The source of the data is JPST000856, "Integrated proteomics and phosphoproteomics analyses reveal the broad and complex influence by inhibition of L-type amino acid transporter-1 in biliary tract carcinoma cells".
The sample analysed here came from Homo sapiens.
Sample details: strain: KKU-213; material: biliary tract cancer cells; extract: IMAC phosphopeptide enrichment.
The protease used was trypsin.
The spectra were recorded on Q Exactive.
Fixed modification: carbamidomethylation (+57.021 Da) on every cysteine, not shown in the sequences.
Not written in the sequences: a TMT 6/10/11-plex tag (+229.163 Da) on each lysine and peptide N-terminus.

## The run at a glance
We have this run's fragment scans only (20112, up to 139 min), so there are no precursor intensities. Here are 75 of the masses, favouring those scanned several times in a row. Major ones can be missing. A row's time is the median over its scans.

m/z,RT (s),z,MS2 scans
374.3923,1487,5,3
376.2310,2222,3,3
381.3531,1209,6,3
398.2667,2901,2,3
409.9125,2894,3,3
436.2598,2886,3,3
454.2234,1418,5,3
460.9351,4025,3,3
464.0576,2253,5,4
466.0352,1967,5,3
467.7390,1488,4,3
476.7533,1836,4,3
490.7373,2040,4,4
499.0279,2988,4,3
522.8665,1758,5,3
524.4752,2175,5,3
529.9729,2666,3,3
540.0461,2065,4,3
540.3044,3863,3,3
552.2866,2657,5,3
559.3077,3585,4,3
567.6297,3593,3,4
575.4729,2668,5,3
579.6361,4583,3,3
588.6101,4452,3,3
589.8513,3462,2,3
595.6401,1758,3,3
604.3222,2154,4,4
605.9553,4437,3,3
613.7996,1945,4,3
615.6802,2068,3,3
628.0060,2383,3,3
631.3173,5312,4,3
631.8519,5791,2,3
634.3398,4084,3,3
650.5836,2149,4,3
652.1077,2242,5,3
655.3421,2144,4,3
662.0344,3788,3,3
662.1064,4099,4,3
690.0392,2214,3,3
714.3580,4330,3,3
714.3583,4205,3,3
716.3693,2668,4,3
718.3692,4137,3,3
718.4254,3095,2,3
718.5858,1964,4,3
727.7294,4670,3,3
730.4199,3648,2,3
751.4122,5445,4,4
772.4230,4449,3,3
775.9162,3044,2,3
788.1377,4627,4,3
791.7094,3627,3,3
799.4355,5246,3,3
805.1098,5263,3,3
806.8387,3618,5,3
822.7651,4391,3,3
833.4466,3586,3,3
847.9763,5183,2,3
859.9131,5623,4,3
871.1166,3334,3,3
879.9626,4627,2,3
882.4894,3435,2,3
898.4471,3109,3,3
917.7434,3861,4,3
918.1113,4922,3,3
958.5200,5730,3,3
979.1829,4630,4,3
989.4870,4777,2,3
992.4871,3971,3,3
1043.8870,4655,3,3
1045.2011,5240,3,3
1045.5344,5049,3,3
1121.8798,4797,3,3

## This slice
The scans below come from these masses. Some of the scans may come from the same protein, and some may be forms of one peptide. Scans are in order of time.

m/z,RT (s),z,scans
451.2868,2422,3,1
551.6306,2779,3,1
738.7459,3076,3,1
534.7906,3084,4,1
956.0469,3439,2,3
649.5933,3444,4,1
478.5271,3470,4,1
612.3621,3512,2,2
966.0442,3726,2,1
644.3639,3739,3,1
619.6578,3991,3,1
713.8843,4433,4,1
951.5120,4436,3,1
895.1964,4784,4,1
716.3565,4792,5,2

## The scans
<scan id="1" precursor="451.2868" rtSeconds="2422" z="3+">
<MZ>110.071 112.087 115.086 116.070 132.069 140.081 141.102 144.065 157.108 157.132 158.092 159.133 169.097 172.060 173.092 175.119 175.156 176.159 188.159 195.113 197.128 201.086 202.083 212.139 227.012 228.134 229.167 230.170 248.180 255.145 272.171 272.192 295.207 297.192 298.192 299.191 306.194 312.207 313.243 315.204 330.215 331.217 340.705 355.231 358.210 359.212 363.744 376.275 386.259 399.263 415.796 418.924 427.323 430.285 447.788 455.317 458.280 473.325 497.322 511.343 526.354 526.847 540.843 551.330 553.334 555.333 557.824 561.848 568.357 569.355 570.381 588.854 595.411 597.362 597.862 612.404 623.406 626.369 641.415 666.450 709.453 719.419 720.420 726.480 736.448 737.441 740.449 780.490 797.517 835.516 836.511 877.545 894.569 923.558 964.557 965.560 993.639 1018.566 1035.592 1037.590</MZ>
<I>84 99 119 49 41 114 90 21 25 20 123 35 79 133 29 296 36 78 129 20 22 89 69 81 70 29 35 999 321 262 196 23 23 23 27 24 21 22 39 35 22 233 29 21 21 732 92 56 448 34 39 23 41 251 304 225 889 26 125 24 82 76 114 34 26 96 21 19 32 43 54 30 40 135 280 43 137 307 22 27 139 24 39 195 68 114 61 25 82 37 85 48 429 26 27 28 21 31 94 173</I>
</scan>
Proposed peptides:
* EVPAPKPR (prob. 99%)
Source protein: ATP-binding cassette sub-family F member 1 (ABCF1, Q8NE71)
Labelled peaks: 230.170 cleaved tag, 458.280 b2, 359.212 b1, 894.569 y6, 626.369 b4, 447.788 y6^2+, 175.119 y1, 255.145 y2-NH3, 430.285 a2, 331.217 a1, 455.317 int PK, 272.171 y2, 726.480 y4, 709.453 y4-NH3, 623.406 int PAPK, 497.322 y7^2+, 158.092 y1-NH3, 540.843 b6^2+, 112.087 immonium R-NH3, 555.333 b3, 363.744 y4^2+, 141.102 int PA-CO, 797.517 y5, 526.354 int APK, 169.097 int PA, 877.545 y6-NH3, 612.404 y3-NH3, 427.323 int PK-CO, 399.263 y5^2+, 157.108 y1-H2O, 780.490 y5-NH3, 197.128 int VP, 355.231 y4-NH3^2+, 993.639 y7

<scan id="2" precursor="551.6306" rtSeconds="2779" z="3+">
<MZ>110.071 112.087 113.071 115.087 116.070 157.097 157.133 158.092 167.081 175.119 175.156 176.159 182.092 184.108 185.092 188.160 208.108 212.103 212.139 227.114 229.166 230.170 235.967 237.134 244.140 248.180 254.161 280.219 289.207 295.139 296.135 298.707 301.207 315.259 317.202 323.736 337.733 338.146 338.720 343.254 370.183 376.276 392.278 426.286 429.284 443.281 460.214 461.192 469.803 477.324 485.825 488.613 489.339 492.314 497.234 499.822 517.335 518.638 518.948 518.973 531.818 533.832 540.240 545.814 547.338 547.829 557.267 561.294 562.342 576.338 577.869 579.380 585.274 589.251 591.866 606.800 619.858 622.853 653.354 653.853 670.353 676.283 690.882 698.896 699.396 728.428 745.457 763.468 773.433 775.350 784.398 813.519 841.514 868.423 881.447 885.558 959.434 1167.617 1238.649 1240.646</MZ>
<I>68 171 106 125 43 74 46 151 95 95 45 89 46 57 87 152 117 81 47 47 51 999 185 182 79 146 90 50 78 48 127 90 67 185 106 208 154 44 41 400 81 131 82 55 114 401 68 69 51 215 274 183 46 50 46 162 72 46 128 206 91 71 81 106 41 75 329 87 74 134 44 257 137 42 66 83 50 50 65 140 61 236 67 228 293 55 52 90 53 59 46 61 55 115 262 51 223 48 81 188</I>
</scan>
Proposed peptides:
* SKPNLPSES(ph)R (prob. 95%)
Source protein: Serine/arginine-rich splicing factor 4 (SRSF4, Q08170)
Labelled peaks: 230.170 cleaved tag, 443.281 b4^2+, 557.267 y5-H3PO4, 881.447 y8-H3PO4, 518.973 prec-H3PO4^3+, 112.087 immonium R-NH3, 499.822 b5^2+, 337.733 b2^2+, 158.092 y1-NH3, 317.202 b1, 175.119 y1, 244.140 y2-H3PO4, 289.207 a1, 460.214 y4-H3PO4, 591.866 b7^2+, 670.353 y6-H3PO4, 885.558 b4, 619.858 y9-H3PO4^2+, 784.398 y7-H3PO4

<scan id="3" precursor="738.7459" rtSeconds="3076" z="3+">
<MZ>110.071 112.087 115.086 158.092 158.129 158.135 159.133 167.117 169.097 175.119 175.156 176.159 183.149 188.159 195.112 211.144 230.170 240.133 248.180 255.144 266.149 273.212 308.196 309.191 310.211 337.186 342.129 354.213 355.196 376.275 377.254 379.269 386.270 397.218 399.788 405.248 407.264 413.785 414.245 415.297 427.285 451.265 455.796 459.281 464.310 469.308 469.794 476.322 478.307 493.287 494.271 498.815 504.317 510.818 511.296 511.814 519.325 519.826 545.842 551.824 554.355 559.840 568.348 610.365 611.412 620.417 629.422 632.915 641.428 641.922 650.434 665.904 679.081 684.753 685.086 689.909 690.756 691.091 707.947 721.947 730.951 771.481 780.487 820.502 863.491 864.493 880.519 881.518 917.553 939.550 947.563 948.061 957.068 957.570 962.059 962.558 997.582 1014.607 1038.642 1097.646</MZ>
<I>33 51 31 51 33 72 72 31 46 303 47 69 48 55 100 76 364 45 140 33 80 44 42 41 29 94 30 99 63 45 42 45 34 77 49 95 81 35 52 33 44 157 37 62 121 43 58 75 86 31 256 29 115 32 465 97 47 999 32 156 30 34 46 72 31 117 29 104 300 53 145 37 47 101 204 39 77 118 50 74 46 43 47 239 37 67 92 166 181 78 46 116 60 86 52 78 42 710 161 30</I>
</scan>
Proposed peptides:
* M(ox)RKET(ph)PPPLVPPAAR (prob. 99%)
Source protein: Methylosome protein WDR77 (WDR77, Q9BQA1)
Labelled peaks: 1014.607 y10, 511.296 y5, 230.170 cleaved tag, 175.119 y1, 494.271 y5-NH3, 820.502 y8, 917.553 y9, 551.824 b5-H3PO4^2+, 504.317 int PPPLV, 405.248 int PPPL, 337.186 int PPAA, 407.264 int PPLV, 266.149 int PPA, 397.218 y4-NH3, 610.365 y6, 459.281 y9^2+, 414.245 y4, 158.092 y1-NH3, 112.087 immonium R-NH3, 240.133 int PAA, 469.308 b2-CH4SO, 308.196 int PPL, 997.582 y10-NH3, 1097.646 y11-H3PO4, 310.211 int PLV

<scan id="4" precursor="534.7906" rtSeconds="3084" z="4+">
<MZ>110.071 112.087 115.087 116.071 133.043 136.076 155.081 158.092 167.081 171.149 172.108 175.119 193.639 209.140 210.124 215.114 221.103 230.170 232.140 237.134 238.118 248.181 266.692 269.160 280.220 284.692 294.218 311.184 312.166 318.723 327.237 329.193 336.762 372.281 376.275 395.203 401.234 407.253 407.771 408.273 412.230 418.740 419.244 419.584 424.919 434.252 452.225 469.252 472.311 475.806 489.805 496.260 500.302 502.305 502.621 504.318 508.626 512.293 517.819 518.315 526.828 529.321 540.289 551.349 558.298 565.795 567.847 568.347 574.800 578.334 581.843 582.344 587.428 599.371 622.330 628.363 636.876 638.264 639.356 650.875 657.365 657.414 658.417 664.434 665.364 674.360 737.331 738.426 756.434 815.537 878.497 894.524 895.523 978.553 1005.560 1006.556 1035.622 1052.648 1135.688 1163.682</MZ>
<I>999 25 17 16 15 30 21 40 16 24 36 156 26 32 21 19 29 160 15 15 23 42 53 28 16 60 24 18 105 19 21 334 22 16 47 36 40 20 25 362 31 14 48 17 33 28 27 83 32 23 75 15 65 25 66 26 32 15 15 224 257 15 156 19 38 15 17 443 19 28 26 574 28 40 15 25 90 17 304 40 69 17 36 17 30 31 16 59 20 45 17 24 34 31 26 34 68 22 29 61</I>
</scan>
Proposed peptides:
* KLDYGQHVVAGT(ph)PGR (prob. 99%)
Source protein: Eukaryotic initiation factor 4A-III (EIF4A3, P38919)
Labelled peaks: 110.071 immonium H, 582.344 b6^2+, 408.273 b3^2+, 329.193 y3, 639.356 y7-H3PO4, 518.315 b5^2+, 230.170 cleaved tag, 175.119 y1, 540.289 y6-H3PO4, 312.166 y3-NH3, 469.252 y5-H3PO4, 489.805 b4^2+, 1035.622 b5, 500.302 b9^3+, 1163.682 b6, 738.426 y8-H3PO4, 815.537 b3, 158.092 y1-NH3, 650.875 b7^2+, 209.140 int HV-CO, 412.230 y4-H3PO4, 136.076 immonium Y, 1135.688 a6, 587.428 b1, 434.252 b7^3+, 112.087 immonium R-NH3, 294.218 b1^2+, 155.081 int PG, 215.114 y2-NH3, 311.184 y3-H2O, 638.264 y6, 737.331 y7, 237.134 int HV, 232.140 y2

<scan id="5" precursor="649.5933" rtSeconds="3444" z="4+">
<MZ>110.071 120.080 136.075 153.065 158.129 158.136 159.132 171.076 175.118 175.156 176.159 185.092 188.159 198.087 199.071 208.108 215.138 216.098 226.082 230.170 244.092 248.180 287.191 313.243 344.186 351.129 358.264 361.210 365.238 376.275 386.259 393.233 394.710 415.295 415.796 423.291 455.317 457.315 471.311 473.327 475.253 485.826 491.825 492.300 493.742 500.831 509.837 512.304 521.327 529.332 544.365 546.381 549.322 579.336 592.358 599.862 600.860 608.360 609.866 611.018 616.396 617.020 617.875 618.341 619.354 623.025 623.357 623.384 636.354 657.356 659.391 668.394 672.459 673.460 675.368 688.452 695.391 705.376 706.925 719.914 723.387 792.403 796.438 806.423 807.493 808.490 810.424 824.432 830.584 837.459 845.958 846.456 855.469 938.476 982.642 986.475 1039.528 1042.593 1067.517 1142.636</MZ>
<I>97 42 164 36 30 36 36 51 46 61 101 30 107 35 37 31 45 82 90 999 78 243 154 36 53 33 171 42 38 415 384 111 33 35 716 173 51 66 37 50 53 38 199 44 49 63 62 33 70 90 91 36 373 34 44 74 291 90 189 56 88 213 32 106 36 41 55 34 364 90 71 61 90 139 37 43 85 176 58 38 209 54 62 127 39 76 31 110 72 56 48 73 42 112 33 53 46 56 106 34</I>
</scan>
Proposed peptides:
* GVYSSTNELTTDST(ph)PKK (prob. 65%)
* GVYSSTNELT(ph)TDSTPKK (prob. 25%)
* GVYSSTNELTT(ph)DSTPKK (prob. 5%)
The site of the modification is ambiguous.
Source protein: NEDD4-binding protein 1 (N4BP1, O75113)
Labelled peaks (first sequence): 230.170 cleaved tag, 415.796 y3^2+, 376.275 y1, 386.259 b2, 549.322 b3, 636.354 b4, 723.387 b5, 705.376 b5-H2O, 358.264 a2, 136.075 immonium Y, 287.191 b1, 806.423 b6-H2O, 938.476 b7, 824.432 b6, 1067.517 b8, 618.341 b4-H2O, 608.360 a4, 695.391 a5, 830.584 y3, 659.391 y8-H3PO4^2+, 521.327 a3, 457.315 y4-H3PO4^2+, 500.831 y5-H3PO4^2+, 796.438 a6, 1039.528 a8

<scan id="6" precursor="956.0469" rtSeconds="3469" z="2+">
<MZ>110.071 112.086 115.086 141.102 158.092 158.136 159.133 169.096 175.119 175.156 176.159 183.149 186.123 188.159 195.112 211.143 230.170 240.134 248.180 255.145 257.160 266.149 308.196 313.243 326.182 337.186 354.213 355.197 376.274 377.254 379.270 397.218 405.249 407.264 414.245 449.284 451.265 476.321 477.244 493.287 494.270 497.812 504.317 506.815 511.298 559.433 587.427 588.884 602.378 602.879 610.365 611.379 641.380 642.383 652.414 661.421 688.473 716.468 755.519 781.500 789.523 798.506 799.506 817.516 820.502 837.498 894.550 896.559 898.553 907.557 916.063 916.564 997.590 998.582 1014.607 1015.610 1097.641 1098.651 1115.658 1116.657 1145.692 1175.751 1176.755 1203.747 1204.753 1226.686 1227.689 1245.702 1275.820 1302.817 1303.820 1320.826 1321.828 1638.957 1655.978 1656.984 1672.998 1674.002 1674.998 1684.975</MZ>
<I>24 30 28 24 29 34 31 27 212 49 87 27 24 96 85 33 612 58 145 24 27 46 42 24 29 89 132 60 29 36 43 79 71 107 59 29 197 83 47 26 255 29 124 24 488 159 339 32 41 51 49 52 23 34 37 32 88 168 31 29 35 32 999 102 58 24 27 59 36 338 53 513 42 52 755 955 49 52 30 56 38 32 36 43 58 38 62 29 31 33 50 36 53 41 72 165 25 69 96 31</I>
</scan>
Compared with scan 3, the neutral mass is about 303.14 Da lighter. The peaks in common include scan 3's y1, y4, y5, y6, y8 and y10.
Proposed peptides:
* KET(ph)PPPLVPPAAR (prob. 99%)
Source protein: Methylosome protein WDR77 (WDR77, Q9BQA1)
Labelled peaks: 799.506 b3-H3PO4, 1015.610 y10 M+1, 1014.607 y10, 230.170 cleaved tag, 511.298 y5, 587.427 b1, 494.270 y5-NH3, 175.119 y1, 716.468 b2, 559.433 a1, 504.317 int PPPLV, 407.264 int PPLV, 337.186 int PPAA, 688.473 a2, 397.218 y4-NH3, 405.249 int PPPL, 414.245 y4, 896.559 b4-H3PO4, 1204.753 b7-H3PO4 M+1, 240.134 int PAA, 820.502 y8, 1098.651 y11-H3PO4 M+1, 602.879 b7-H3PO4^2+ M+1, 1303.820 b8-H3PO4 M+1, 610.365 y6, 1097.641 y11-H3PO4, 266.149 int PPA, 1203.747 b7-H3PO4, 308.196 int PPL, 997.590 y10-NH3, 602.378 b7-H3PO4^2+, 1226.686 y12-H3PO4, 1302.817 b8-H3PO4, 112.086 immonium R-NH3, 158.092 y1-NH3

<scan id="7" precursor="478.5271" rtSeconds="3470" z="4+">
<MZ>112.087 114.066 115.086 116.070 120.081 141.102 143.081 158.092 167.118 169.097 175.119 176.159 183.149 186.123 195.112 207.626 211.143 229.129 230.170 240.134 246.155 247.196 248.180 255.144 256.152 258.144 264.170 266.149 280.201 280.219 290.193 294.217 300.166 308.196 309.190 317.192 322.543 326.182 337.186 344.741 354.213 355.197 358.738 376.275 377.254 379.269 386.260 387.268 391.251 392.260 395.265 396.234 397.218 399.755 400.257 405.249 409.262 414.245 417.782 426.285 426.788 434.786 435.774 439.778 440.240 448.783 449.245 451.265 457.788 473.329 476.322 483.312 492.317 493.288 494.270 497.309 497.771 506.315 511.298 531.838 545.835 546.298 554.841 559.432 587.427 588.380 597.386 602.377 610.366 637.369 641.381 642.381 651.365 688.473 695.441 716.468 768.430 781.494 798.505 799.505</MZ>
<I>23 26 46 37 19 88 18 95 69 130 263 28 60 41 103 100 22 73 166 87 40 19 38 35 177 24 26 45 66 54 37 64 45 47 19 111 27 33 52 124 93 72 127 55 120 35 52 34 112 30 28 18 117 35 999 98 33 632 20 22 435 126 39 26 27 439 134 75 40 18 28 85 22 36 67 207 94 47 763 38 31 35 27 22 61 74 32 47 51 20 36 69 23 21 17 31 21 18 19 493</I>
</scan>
Same neutral mass as scan 6, in a different charge state and at about the same time. Shared peaks include scan 6's b1, b2, y1, y4, y5 and y6.
Proposed peptides:
* KET(ph)PPPLVPPAAR (prob. 99%)
Source protein: Methylosome protein WDR77 (WDR77, Q9BQA1)
Labelled peaks: 400.257 b3-H3PO4^2+, 511.298 y5, 414.245 y4, 799.505 b3-H3PO4, 448.783 b4-H3PO4^2+, 175.119 y1, 497.309 b5-H3PO4^2+, 256.152 y5^2+, 230.170 cleaved tag, 449.245 b3^2+, 169.097 int PA, 358.738 b2^2+, 397.218 y4-NH3, 317.192 y3, 195.112 int PP, 207.626 y4^2+, 405.249 int PPPL, 158.092 y1-NH3, 497.771 b4^2+, 141.102 int PA-CO, 240.134 int PAA, 229.129 y2-NH3, 167.118 int PP-CO, 494.270 y5-NH3, 294.217 b1^2+, 587.427 b1, 183.149 int PL-CO, 337.186 int PPAA, 610.366 y6, 308.196 int PPL, 602.377 b7-H3PO4^2+, 115.086 int AA-CO, 300.166 y3-NH3, 266.149 int PPA, 246.155 y2, 546.298 b5^2+, 716.468 b2, 545.835 b6-H3PO4^2+, 440.240 b3-H2O^2+, 651.365 b7^2+, 112.087 immonium R-NH3, 559.432 a1, 211.143 int PL, 688.473 a2, 396.234 y4-H2O, 143.081 int AA

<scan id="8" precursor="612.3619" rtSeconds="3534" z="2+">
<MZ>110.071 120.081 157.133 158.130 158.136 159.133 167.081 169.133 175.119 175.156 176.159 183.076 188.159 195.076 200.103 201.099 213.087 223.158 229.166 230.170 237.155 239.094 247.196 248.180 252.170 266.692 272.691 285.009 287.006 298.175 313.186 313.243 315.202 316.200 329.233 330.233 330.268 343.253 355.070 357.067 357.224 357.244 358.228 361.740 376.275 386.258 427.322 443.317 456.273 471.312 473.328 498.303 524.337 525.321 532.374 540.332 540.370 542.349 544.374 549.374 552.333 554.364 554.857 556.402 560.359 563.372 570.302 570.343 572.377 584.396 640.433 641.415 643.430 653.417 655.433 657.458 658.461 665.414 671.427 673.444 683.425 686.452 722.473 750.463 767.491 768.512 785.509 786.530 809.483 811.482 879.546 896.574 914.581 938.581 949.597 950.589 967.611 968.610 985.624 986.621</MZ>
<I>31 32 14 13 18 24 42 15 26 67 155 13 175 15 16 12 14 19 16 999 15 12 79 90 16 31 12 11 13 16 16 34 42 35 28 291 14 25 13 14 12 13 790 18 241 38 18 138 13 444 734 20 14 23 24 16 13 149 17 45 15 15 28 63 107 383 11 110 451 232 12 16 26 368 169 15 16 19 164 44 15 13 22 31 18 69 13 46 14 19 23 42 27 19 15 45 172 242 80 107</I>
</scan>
Proposed peptides:
* AGLIPS(ph)K (prob. 50%)
* AGLIS(ph)PK (prob. 40%)
The peaks leave doubt about the order of one residue pair.
Source protein: MAGUK p55 subfamily member 3 (MPP3, Q13368) (or a close relative), if the peptide is right
Labelled peaks (first sequence): 230.170 cleaved tag, 358.228 b2, 471.312 b3, 563.372 prec-H3PO4^2+, 330.233 a2, 376.275 y1, 584.396 b4, 655.433 y4-H3PO4, 542.349 y3-H3PO4, 443.317 a3, 768.512 y5-H3PO4, 556.402 a4, 750.463 b6-H3PO4

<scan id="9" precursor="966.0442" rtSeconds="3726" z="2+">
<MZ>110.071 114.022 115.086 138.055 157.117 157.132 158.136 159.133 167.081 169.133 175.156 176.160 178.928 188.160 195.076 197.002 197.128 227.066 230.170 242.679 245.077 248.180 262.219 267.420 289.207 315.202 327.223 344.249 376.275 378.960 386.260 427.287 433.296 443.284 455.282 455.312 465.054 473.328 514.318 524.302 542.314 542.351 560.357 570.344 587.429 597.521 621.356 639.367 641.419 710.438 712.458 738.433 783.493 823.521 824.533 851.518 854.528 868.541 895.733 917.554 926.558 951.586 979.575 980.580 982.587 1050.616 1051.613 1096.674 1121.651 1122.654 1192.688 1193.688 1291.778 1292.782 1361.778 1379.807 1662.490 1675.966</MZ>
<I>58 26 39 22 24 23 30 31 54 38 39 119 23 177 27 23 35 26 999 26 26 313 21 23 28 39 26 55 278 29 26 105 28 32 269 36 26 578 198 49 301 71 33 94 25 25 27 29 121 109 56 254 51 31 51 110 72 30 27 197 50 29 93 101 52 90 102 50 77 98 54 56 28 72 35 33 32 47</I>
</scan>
Proposed peptides:
* PQSPVIQAAAVS(ph)PK (prob. 99%)
Source protein: Brefeldin A-inhibited guanine nucleotide-exchange protein 2 (ARFGEF2, Q9Y6D5)
Labelled peaks: 230.170 cleaved tag, 473.328 y2, 542.314 b3, 376.275 y1, 455.282 b2, 738.433 b5, 514.318 a3, 641.419 y4-H3PO4, 851.518 b6, 710.438 a5, 427.287 a2, 1051.613 b8 M+1, 980.580 b7 M+1, 1122.654 b9 M+1, 979.575 b7, 1050.616 b8, 1121.651 b9, 854.528 y7-H3PO4, 542.351 y3-H3PO4, 712.458 y5-H3PO4, 1193.688 b10 M+1, 1192.688 b10, 982.587 y8-H3PO4, 783.493 y6-H3PO4, 524.302 b3-H2O, 169.133 int PV-CO, 197.128 int PV, 823.521 a6, 951.586 a7, 639.367 b4, 621.356 b4-H2O, 327.223 b1

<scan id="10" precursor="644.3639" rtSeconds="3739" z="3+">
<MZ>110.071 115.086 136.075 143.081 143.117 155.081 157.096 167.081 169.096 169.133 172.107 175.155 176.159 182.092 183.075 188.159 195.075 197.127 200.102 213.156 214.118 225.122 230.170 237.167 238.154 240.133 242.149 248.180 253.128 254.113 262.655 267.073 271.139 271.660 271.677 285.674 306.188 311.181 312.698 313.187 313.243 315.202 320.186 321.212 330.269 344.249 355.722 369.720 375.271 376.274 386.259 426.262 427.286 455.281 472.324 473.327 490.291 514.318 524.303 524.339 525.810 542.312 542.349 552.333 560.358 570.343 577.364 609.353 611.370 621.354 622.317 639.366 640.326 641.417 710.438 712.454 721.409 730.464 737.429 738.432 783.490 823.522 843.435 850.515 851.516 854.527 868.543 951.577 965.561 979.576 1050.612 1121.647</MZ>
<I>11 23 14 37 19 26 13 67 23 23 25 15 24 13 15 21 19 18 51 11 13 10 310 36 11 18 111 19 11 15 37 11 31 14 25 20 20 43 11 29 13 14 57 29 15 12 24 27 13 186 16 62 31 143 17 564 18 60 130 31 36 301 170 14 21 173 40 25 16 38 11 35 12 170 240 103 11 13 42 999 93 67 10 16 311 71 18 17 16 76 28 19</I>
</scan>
The same neutral mass as scan 9, in a different charge state and at about the same time. Recurring here: that scan's b4, b5, b6, b7, b8, b9, y1 and y2.
Proposed peptides:
* PQSPVIQAAAVS(ph)PK (prob. 99%)
Source protein: Brefeldin A-inhibited guanine nucleotide-exchange protein 2 (ARFGEF2, Q9Y6D5)
Labelled peaks: 738.432 b5, 473.327 y2, 851.516 b6, 230.170 cleaved tag, 542.312 b3, 710.438 a5, 376.274 y1, 542.349 y3-H3PO4, 641.417 y4-H3PO4, 455.281 b2, 524.303 b3-H2O, 242.149 int IQ, 712.454 y5-H3PO4, 783.490 y6-H3PO4, 979.576 b7, 854.527 y7-H3PO4, 823.522 a6, 514.318 a3, 200.102 int QA, 621.354 b4-H2O, 143.081 int AA, 237.167 y2^2+, 639.366 b4, 271.139 int QAA, 427.286 a2, 313.187 int IQA, 321.212 y4-H3PO4^2+, 1050.612 b8, 271.677 y3-H3PO4^2+, 172.107 int QA-CO, 115.086 int AA-CO, 169.133 int PV-CO, 1121.647 b9, 197.127 int PV, 951.577 a7, 611.370 a4, 214.118 int AAA, 640.326 y3, 267.073 int VS(ph), 721.409 b5-NH3, 622.317 y3-H2O

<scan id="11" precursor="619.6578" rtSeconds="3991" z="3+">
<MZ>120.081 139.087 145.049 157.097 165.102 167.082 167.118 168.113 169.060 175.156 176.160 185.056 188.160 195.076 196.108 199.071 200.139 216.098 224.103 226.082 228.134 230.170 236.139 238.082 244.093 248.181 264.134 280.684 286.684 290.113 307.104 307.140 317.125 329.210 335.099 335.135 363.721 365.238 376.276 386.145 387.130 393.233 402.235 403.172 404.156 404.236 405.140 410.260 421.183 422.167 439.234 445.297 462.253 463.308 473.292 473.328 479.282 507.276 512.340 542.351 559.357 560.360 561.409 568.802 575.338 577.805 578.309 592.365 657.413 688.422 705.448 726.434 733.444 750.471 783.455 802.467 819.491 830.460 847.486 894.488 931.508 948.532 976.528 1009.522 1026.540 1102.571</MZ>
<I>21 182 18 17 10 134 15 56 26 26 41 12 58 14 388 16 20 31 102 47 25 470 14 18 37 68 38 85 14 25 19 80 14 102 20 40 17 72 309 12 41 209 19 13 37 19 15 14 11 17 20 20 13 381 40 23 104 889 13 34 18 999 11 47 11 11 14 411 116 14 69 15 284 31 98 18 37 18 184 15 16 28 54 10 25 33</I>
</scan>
Proposed peptides:
* YNLINEGS(ph)PPSK (prob. 99%)
Source protein: Schlafen family member 13 (SLFN13, Q68D06)
Labelled peaks: 560.360 y3, 507.276 b2, 230.170 cleaved tag, 592.365 a3, 463.308 y2, 376.276 y1, 733.444 b4, 393.233 b1, 847.486 b5, 657.413 y4, 479.282 a2, 329.210 y4^2+, 783.455 y6-H3PO4, 280.684 y3^2+, 365.238 a1, 705.448 a4, 976.528 b6, 226.082 int NE-H2O, 819.491 a5, 244.093 int NE, 542.351 y3-H2O, 1102.571 b8-H3PO4, 216.098 int NE-CO, 948.532 a6, 228.134 int NL, 1026.540 y8-H3PO4, 200.139 int NL-CO, 445.297 y2-H2O, 830.460 b5-NH3, 363.721 y5-H3PO4^2+, 726.434 y5-H3PO4

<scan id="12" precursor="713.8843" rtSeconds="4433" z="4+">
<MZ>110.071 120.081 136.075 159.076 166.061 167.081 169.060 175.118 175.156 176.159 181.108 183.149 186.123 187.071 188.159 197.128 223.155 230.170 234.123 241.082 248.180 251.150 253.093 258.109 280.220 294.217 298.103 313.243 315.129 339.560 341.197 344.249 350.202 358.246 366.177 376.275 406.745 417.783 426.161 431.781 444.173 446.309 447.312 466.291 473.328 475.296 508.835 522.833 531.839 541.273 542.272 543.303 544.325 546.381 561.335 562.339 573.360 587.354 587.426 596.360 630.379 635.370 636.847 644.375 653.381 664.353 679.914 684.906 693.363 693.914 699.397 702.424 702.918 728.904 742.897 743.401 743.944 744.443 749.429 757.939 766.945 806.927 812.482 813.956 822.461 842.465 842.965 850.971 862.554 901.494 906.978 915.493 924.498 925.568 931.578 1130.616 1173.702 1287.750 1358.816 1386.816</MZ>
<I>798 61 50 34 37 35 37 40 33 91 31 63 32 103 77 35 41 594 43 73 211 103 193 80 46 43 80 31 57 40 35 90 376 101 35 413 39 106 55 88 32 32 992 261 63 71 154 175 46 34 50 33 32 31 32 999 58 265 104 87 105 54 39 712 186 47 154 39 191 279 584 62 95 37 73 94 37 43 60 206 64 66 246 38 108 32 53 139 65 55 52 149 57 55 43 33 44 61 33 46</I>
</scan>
Proposed peptides:
* KQFS(ph)LENVQEGEILHDAK (prob. 99%)
Source protein: NEDD4-binding protein 1 (N4BP1, O75113)
Labelled peaks: 562.339 y3, 447.312 y2, 110.071 immonium H, 644.375 b7-H3PO4^2+, 230.170 cleaved tag, 699.397 y4, 376.275 y1, 350.202 y4^2+, 693.914 b8-H3PO4^2+, 587.354 b6-H3PO4^2+, 466.291 b4-H3PO4^2+, 812.482 y5, 757.939 b9-H3PO4^2+, 253.093 int HD, 693.363 b7^2+, 522.833 b5-H3PO4^2+, 915.493 b12-H3PO4^2+, 850.971 b11-H3PO4^2+, 822.461 b10-H3PO4^2+, 587.426 b1, 187.071 int EG, 251.150 int LH, 358.246 b2^2+, 743.401 b8^2+ M+1, 431.781 b3^2+, 258.109 int QE, 742.897 b8^2+, 806.927 b9^2+, 862.554 b3, 1287.750 b7-H3PO4, 120.081 immonium F, 315.129 int QEG, 925.568 y6, 1386.816 b8-H3PO4, 1173.702 b6-H3PO4, 294.217 b1^2+, 931.578 b4-H3PO4, 223.155 int LH-CO, 406.745 y5^2+, 169.060 int EG-H2O, 341.197 y4-H2O^2+, 366.177 int LHD, 159.076 int EG-CO, 444.173 int QEGE, 544.325 y3-H2O

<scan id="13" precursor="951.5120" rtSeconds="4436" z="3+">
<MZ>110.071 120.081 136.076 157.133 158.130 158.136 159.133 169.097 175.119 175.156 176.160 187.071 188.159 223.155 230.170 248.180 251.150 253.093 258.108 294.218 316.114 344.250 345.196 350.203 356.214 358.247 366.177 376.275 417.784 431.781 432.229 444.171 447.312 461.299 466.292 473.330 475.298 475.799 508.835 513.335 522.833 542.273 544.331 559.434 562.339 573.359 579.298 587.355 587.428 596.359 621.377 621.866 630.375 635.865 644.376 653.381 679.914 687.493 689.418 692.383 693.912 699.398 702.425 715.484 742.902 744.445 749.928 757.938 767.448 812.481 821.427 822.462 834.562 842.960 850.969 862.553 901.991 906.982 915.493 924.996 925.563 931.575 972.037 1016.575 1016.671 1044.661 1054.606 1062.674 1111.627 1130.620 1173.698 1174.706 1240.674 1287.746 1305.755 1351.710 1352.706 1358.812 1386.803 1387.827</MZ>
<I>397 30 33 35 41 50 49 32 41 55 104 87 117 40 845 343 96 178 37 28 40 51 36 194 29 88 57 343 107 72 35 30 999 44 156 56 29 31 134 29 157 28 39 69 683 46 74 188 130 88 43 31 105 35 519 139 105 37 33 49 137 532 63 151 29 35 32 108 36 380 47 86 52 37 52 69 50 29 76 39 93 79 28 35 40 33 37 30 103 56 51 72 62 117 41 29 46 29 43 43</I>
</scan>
The same neutral mass as scan 12, at another charge and at about the same time. The peaks in common include scan 12's b8^2+, y1, y2, y3, y4, y4^2+, y5 and y6.
Proposed peptides:
* KQFS(ph)LENVQEGEILHDAK (prob. 99%)
Source protein: NEDD4-binding protein 1 (N4BP1, O75113)
Labelled peaks: 447.312 y2, 230.170 cleaved tag, 562.339 y3, 699.398 y4, 644.376 b7-H3PO4^2+, 110.071 immonium H, 812.481 y5, 376.275 y1, 350.203 y4^2+, 587.355 b6-H3PO4^2+, 253.093 int HD, 522.833 b5-H3PO4^2+, 466.292 b4-H3PO4^2+, 715.484 b2, 693.912 b8-H3PO4^2+, 587.428 b1, 1287.746 b7-H3PO4, 757.938 b9-H3PO4^2+, 1111.627 y8, 251.150 int LH, 925.563 y6, 358.247 b2^2+, 187.071 int EG, 822.462 b10-H3PO4^2+, 931.575 b4-H3PO4, 915.493 b12-H3PO4^2+, 1174.706 b6-H3PO4 M+1, 431.781 b3^2+, 559.434 a1, 862.553 b3, 1240.674 y9, 366.177 int LHD, 834.562 a3, 850.969 b11-H3PO4^2+, 1173.698 b6-H3PO4, 1352.706 y10-NH3 M+1, 1386.803 b8-H3PO4, 316.114 int EGE, 223.155 int LH-CO, 544.331 y3-H2O, 258.108 int QE, 687.493 a2, 1054.606 y7, 1044.661 b5-H3PO4, 444.171 int QEGE, 120.081 immonium F, 1351.710 y10-NH3, 742.902 b8^2+, 972.037 b13-H3PO4^2+, 294.218 b1^2+

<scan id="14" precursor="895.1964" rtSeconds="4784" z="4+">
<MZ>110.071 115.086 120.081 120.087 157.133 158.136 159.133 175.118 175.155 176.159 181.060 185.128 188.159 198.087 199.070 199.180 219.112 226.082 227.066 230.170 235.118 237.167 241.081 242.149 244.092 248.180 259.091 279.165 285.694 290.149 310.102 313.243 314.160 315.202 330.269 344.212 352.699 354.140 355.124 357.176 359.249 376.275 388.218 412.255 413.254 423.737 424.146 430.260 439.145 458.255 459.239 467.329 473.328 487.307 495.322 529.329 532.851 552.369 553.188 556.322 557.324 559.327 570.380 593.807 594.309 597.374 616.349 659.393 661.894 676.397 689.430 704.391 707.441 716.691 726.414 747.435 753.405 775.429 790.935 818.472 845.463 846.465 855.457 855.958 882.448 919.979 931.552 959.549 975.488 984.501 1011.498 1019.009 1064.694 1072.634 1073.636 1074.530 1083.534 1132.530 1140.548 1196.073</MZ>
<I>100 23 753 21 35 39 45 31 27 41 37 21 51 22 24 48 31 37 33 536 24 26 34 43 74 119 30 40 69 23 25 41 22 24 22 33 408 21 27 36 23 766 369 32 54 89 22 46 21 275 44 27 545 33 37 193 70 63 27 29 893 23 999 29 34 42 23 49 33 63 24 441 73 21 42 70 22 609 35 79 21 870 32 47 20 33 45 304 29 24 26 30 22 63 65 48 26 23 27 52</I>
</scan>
Proposed peptides:
* GGNVFAALIQDQS(ph)EEEEEEEKHPPK (prob. 99%)
Source protein: ATP-binding cassette sub-family F member 1 (ABCF1, Q8NE71)
Labelled peaks: 570.380 y3, 557.324 b4, 846.465 b7, 376.275 y1, 120.081 immonium F, 775.429 b6, 473.328 y2, 230.170 cleaved tag, 704.391 b5, 959.549 b8, 458.255 b3, 529.329 a4, 110.071 immonium H, 818.472 a7, 244.092 int QD, 707.441 y4, 747.435 a6, 532.851 y5^2+, 285.694 y3^2+, 1073.636 b9 M+1, 552.369 y3-H2O, 676.397 a5, 1072.634 b9, 855.958 y10^2+ M+1, 430.260 a3, 931.552 a8, 242.149 int IQ, 597.374 y6^2+, 726.414 y8^2+, 495.322 int KH, 357.176 int IQD, 157.133 int AL-CO, 790.935 y9^2+, 241.081 int EE-H2O, 661.894 y7^2+, 919.979 y11^2+, 487.307 int EK, 344.212 b2, 855.457 y10^2+, 219.112 int FA, 259.091 int EE, 1019.009 y13-H3PO4^2+, 975.488 y12-H2O^2+, 1140.548 y15-H3PO4^2+, 467.329 int KH-CO, 237.167 y2^2+, 235.118 int HP, 689.430 y4-H2O, 984.501 y12^2+, 290.149 int FAA, 359.249 y1-NH3, 616.349 int EEK, 1064.694 y5, 753.405 int EEKH, 185.128 int AL

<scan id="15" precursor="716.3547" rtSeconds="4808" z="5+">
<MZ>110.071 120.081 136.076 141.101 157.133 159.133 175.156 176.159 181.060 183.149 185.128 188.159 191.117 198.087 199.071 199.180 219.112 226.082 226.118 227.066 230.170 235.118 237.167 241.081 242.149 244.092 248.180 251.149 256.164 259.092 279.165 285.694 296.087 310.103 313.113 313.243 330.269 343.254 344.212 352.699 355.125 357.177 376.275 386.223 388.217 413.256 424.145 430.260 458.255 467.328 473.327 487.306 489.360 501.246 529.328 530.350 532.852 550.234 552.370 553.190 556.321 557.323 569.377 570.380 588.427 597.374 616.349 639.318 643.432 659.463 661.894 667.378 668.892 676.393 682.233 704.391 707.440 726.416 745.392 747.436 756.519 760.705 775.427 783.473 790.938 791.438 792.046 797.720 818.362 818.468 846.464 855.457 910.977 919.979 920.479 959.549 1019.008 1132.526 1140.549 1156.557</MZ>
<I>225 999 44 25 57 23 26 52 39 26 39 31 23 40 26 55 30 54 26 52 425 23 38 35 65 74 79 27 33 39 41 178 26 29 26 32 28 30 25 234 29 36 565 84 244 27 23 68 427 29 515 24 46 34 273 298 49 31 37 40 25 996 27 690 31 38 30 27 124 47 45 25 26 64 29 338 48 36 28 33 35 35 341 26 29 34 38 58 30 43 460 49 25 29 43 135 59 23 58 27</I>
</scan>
The same neutral mass as scan 14, at another charge and at about the same time. The peaks in common include scan 14's y4, y5^2+, y6^2+, y7^2+, y8^2+, y9^2+, y10^2+ and y11^2+.
Proposed peptides:
* GGNVFAALIQDQS(ph)EEEEEEEKHPPK (prob. 99%)
Source protein: ATP-binding cassette sub-family F member 1 (ABCF1, Q8NE71)
Labelled peaks: 120.081 immonium F, 557.323 b4, 570.380 y3, 376.275 y1, 473.327 y2, 846.464 b7, 458.255 b3, 230.170 cleaved tag, 775.427 b6, 704.391 b5, 529.328 a4, 110.071 immonium H, 285.694 y3^2+, 959.549 b8, 244.092 int QD, 430.260 a3, 242.149 int IQ, 676.393 a5, 1019.008 y13-H3PO4^2+, 1140.549 y15-H3PO4^2+, 157.133 int AL-CO, 855.457 y10^2+, 532.852 y5^2+, 707.440 y4, 661.894 y7^2+, 920.479 y11^2+ M+1, 818.468 a7, 259.092 int EE, 185.128 int AL, 237.167 y2^2+, 597.374 y6^2+, 552.370 y3-H2O, 726.416 y8^2+, 357.177 int IQD, 241.081 int EE-H2O, 791.438 y9^2+ M+1, 747.436 a6, 256.164 int AAL, 616.349 int EEK, 219.112 int FA, 919.979 y11^2+, 790.938 y9^2+, 745.392 int EEEK, 910.977 y11-H2O^2+, 344.212 b2, 487.306 int EK, 191.117 int FA-CO, 235.118 int HP

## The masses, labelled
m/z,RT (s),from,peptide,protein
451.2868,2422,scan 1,EVPAPKPR,ABCF1
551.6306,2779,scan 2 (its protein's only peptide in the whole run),SKPNLPSES(ph)R,SRSF4 (rests on one peptide)
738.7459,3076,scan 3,M(ox)RKET(ph)PPPLVPPAAR,WDR77
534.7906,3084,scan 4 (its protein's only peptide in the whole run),KLDYGQHVVAGT(ph)PGR,EIF4A3 (rests on one peptide)
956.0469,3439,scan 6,KET(ph)PPPLVPPAAR,WDR77
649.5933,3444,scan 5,GVYSSTNELTTDST(ph)PKK (site uncertain),N4BP1
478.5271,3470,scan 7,KET(ph)PPPLVPPAAR,WDR77
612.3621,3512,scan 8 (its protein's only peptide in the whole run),AGLIPS(ph)K (uncertain),"MPP3 (or a close relative), if the peptide is right (rests on one peptide)"
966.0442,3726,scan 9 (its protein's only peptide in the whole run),PQSPVIQAAAVS(ph)PK,ARFGEF2 (rests on one peptide)
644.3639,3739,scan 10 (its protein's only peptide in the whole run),PQSPVIQAAAVS(ph)PK,ARFGEF2 (rests on one peptide)
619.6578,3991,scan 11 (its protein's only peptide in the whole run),YNLINEGS(ph)PPSK,SLFN13 (rests on one peptide)
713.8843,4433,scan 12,KQFS(ph)LENVQEGEILHDAK,N4BP1
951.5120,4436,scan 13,KQFS(ph)LENVQEGEILHDAK,N4BP1
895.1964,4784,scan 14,GGNVFAALIQDQS(ph)EEEEEEEKHPPK,ABCF1
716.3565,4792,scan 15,GGNVFAALIQDQS(ph)EEEEEEEKHPPK,ABCF1

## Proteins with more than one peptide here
- Scans 1, 14 and 15: 2 peptides of ATP-binding cassette sub-family F member 1 (ABCF1, Q8NE71). These scans cover residues 114-121 and 128-152 of its 845 residues.
- Scans 3, 6 and 7: 2 peptides of Methylosome protein WDR77 (WDR77, Q9BQA1). These scans cover residues 1-15 of its 342 residues.
- Scans 5, 12 and 13: 2 peptides of NEDD4-binding protein 1 (N4BP1, O75113). These scans cover residues 297-314 and 413-429 of its 896 residues.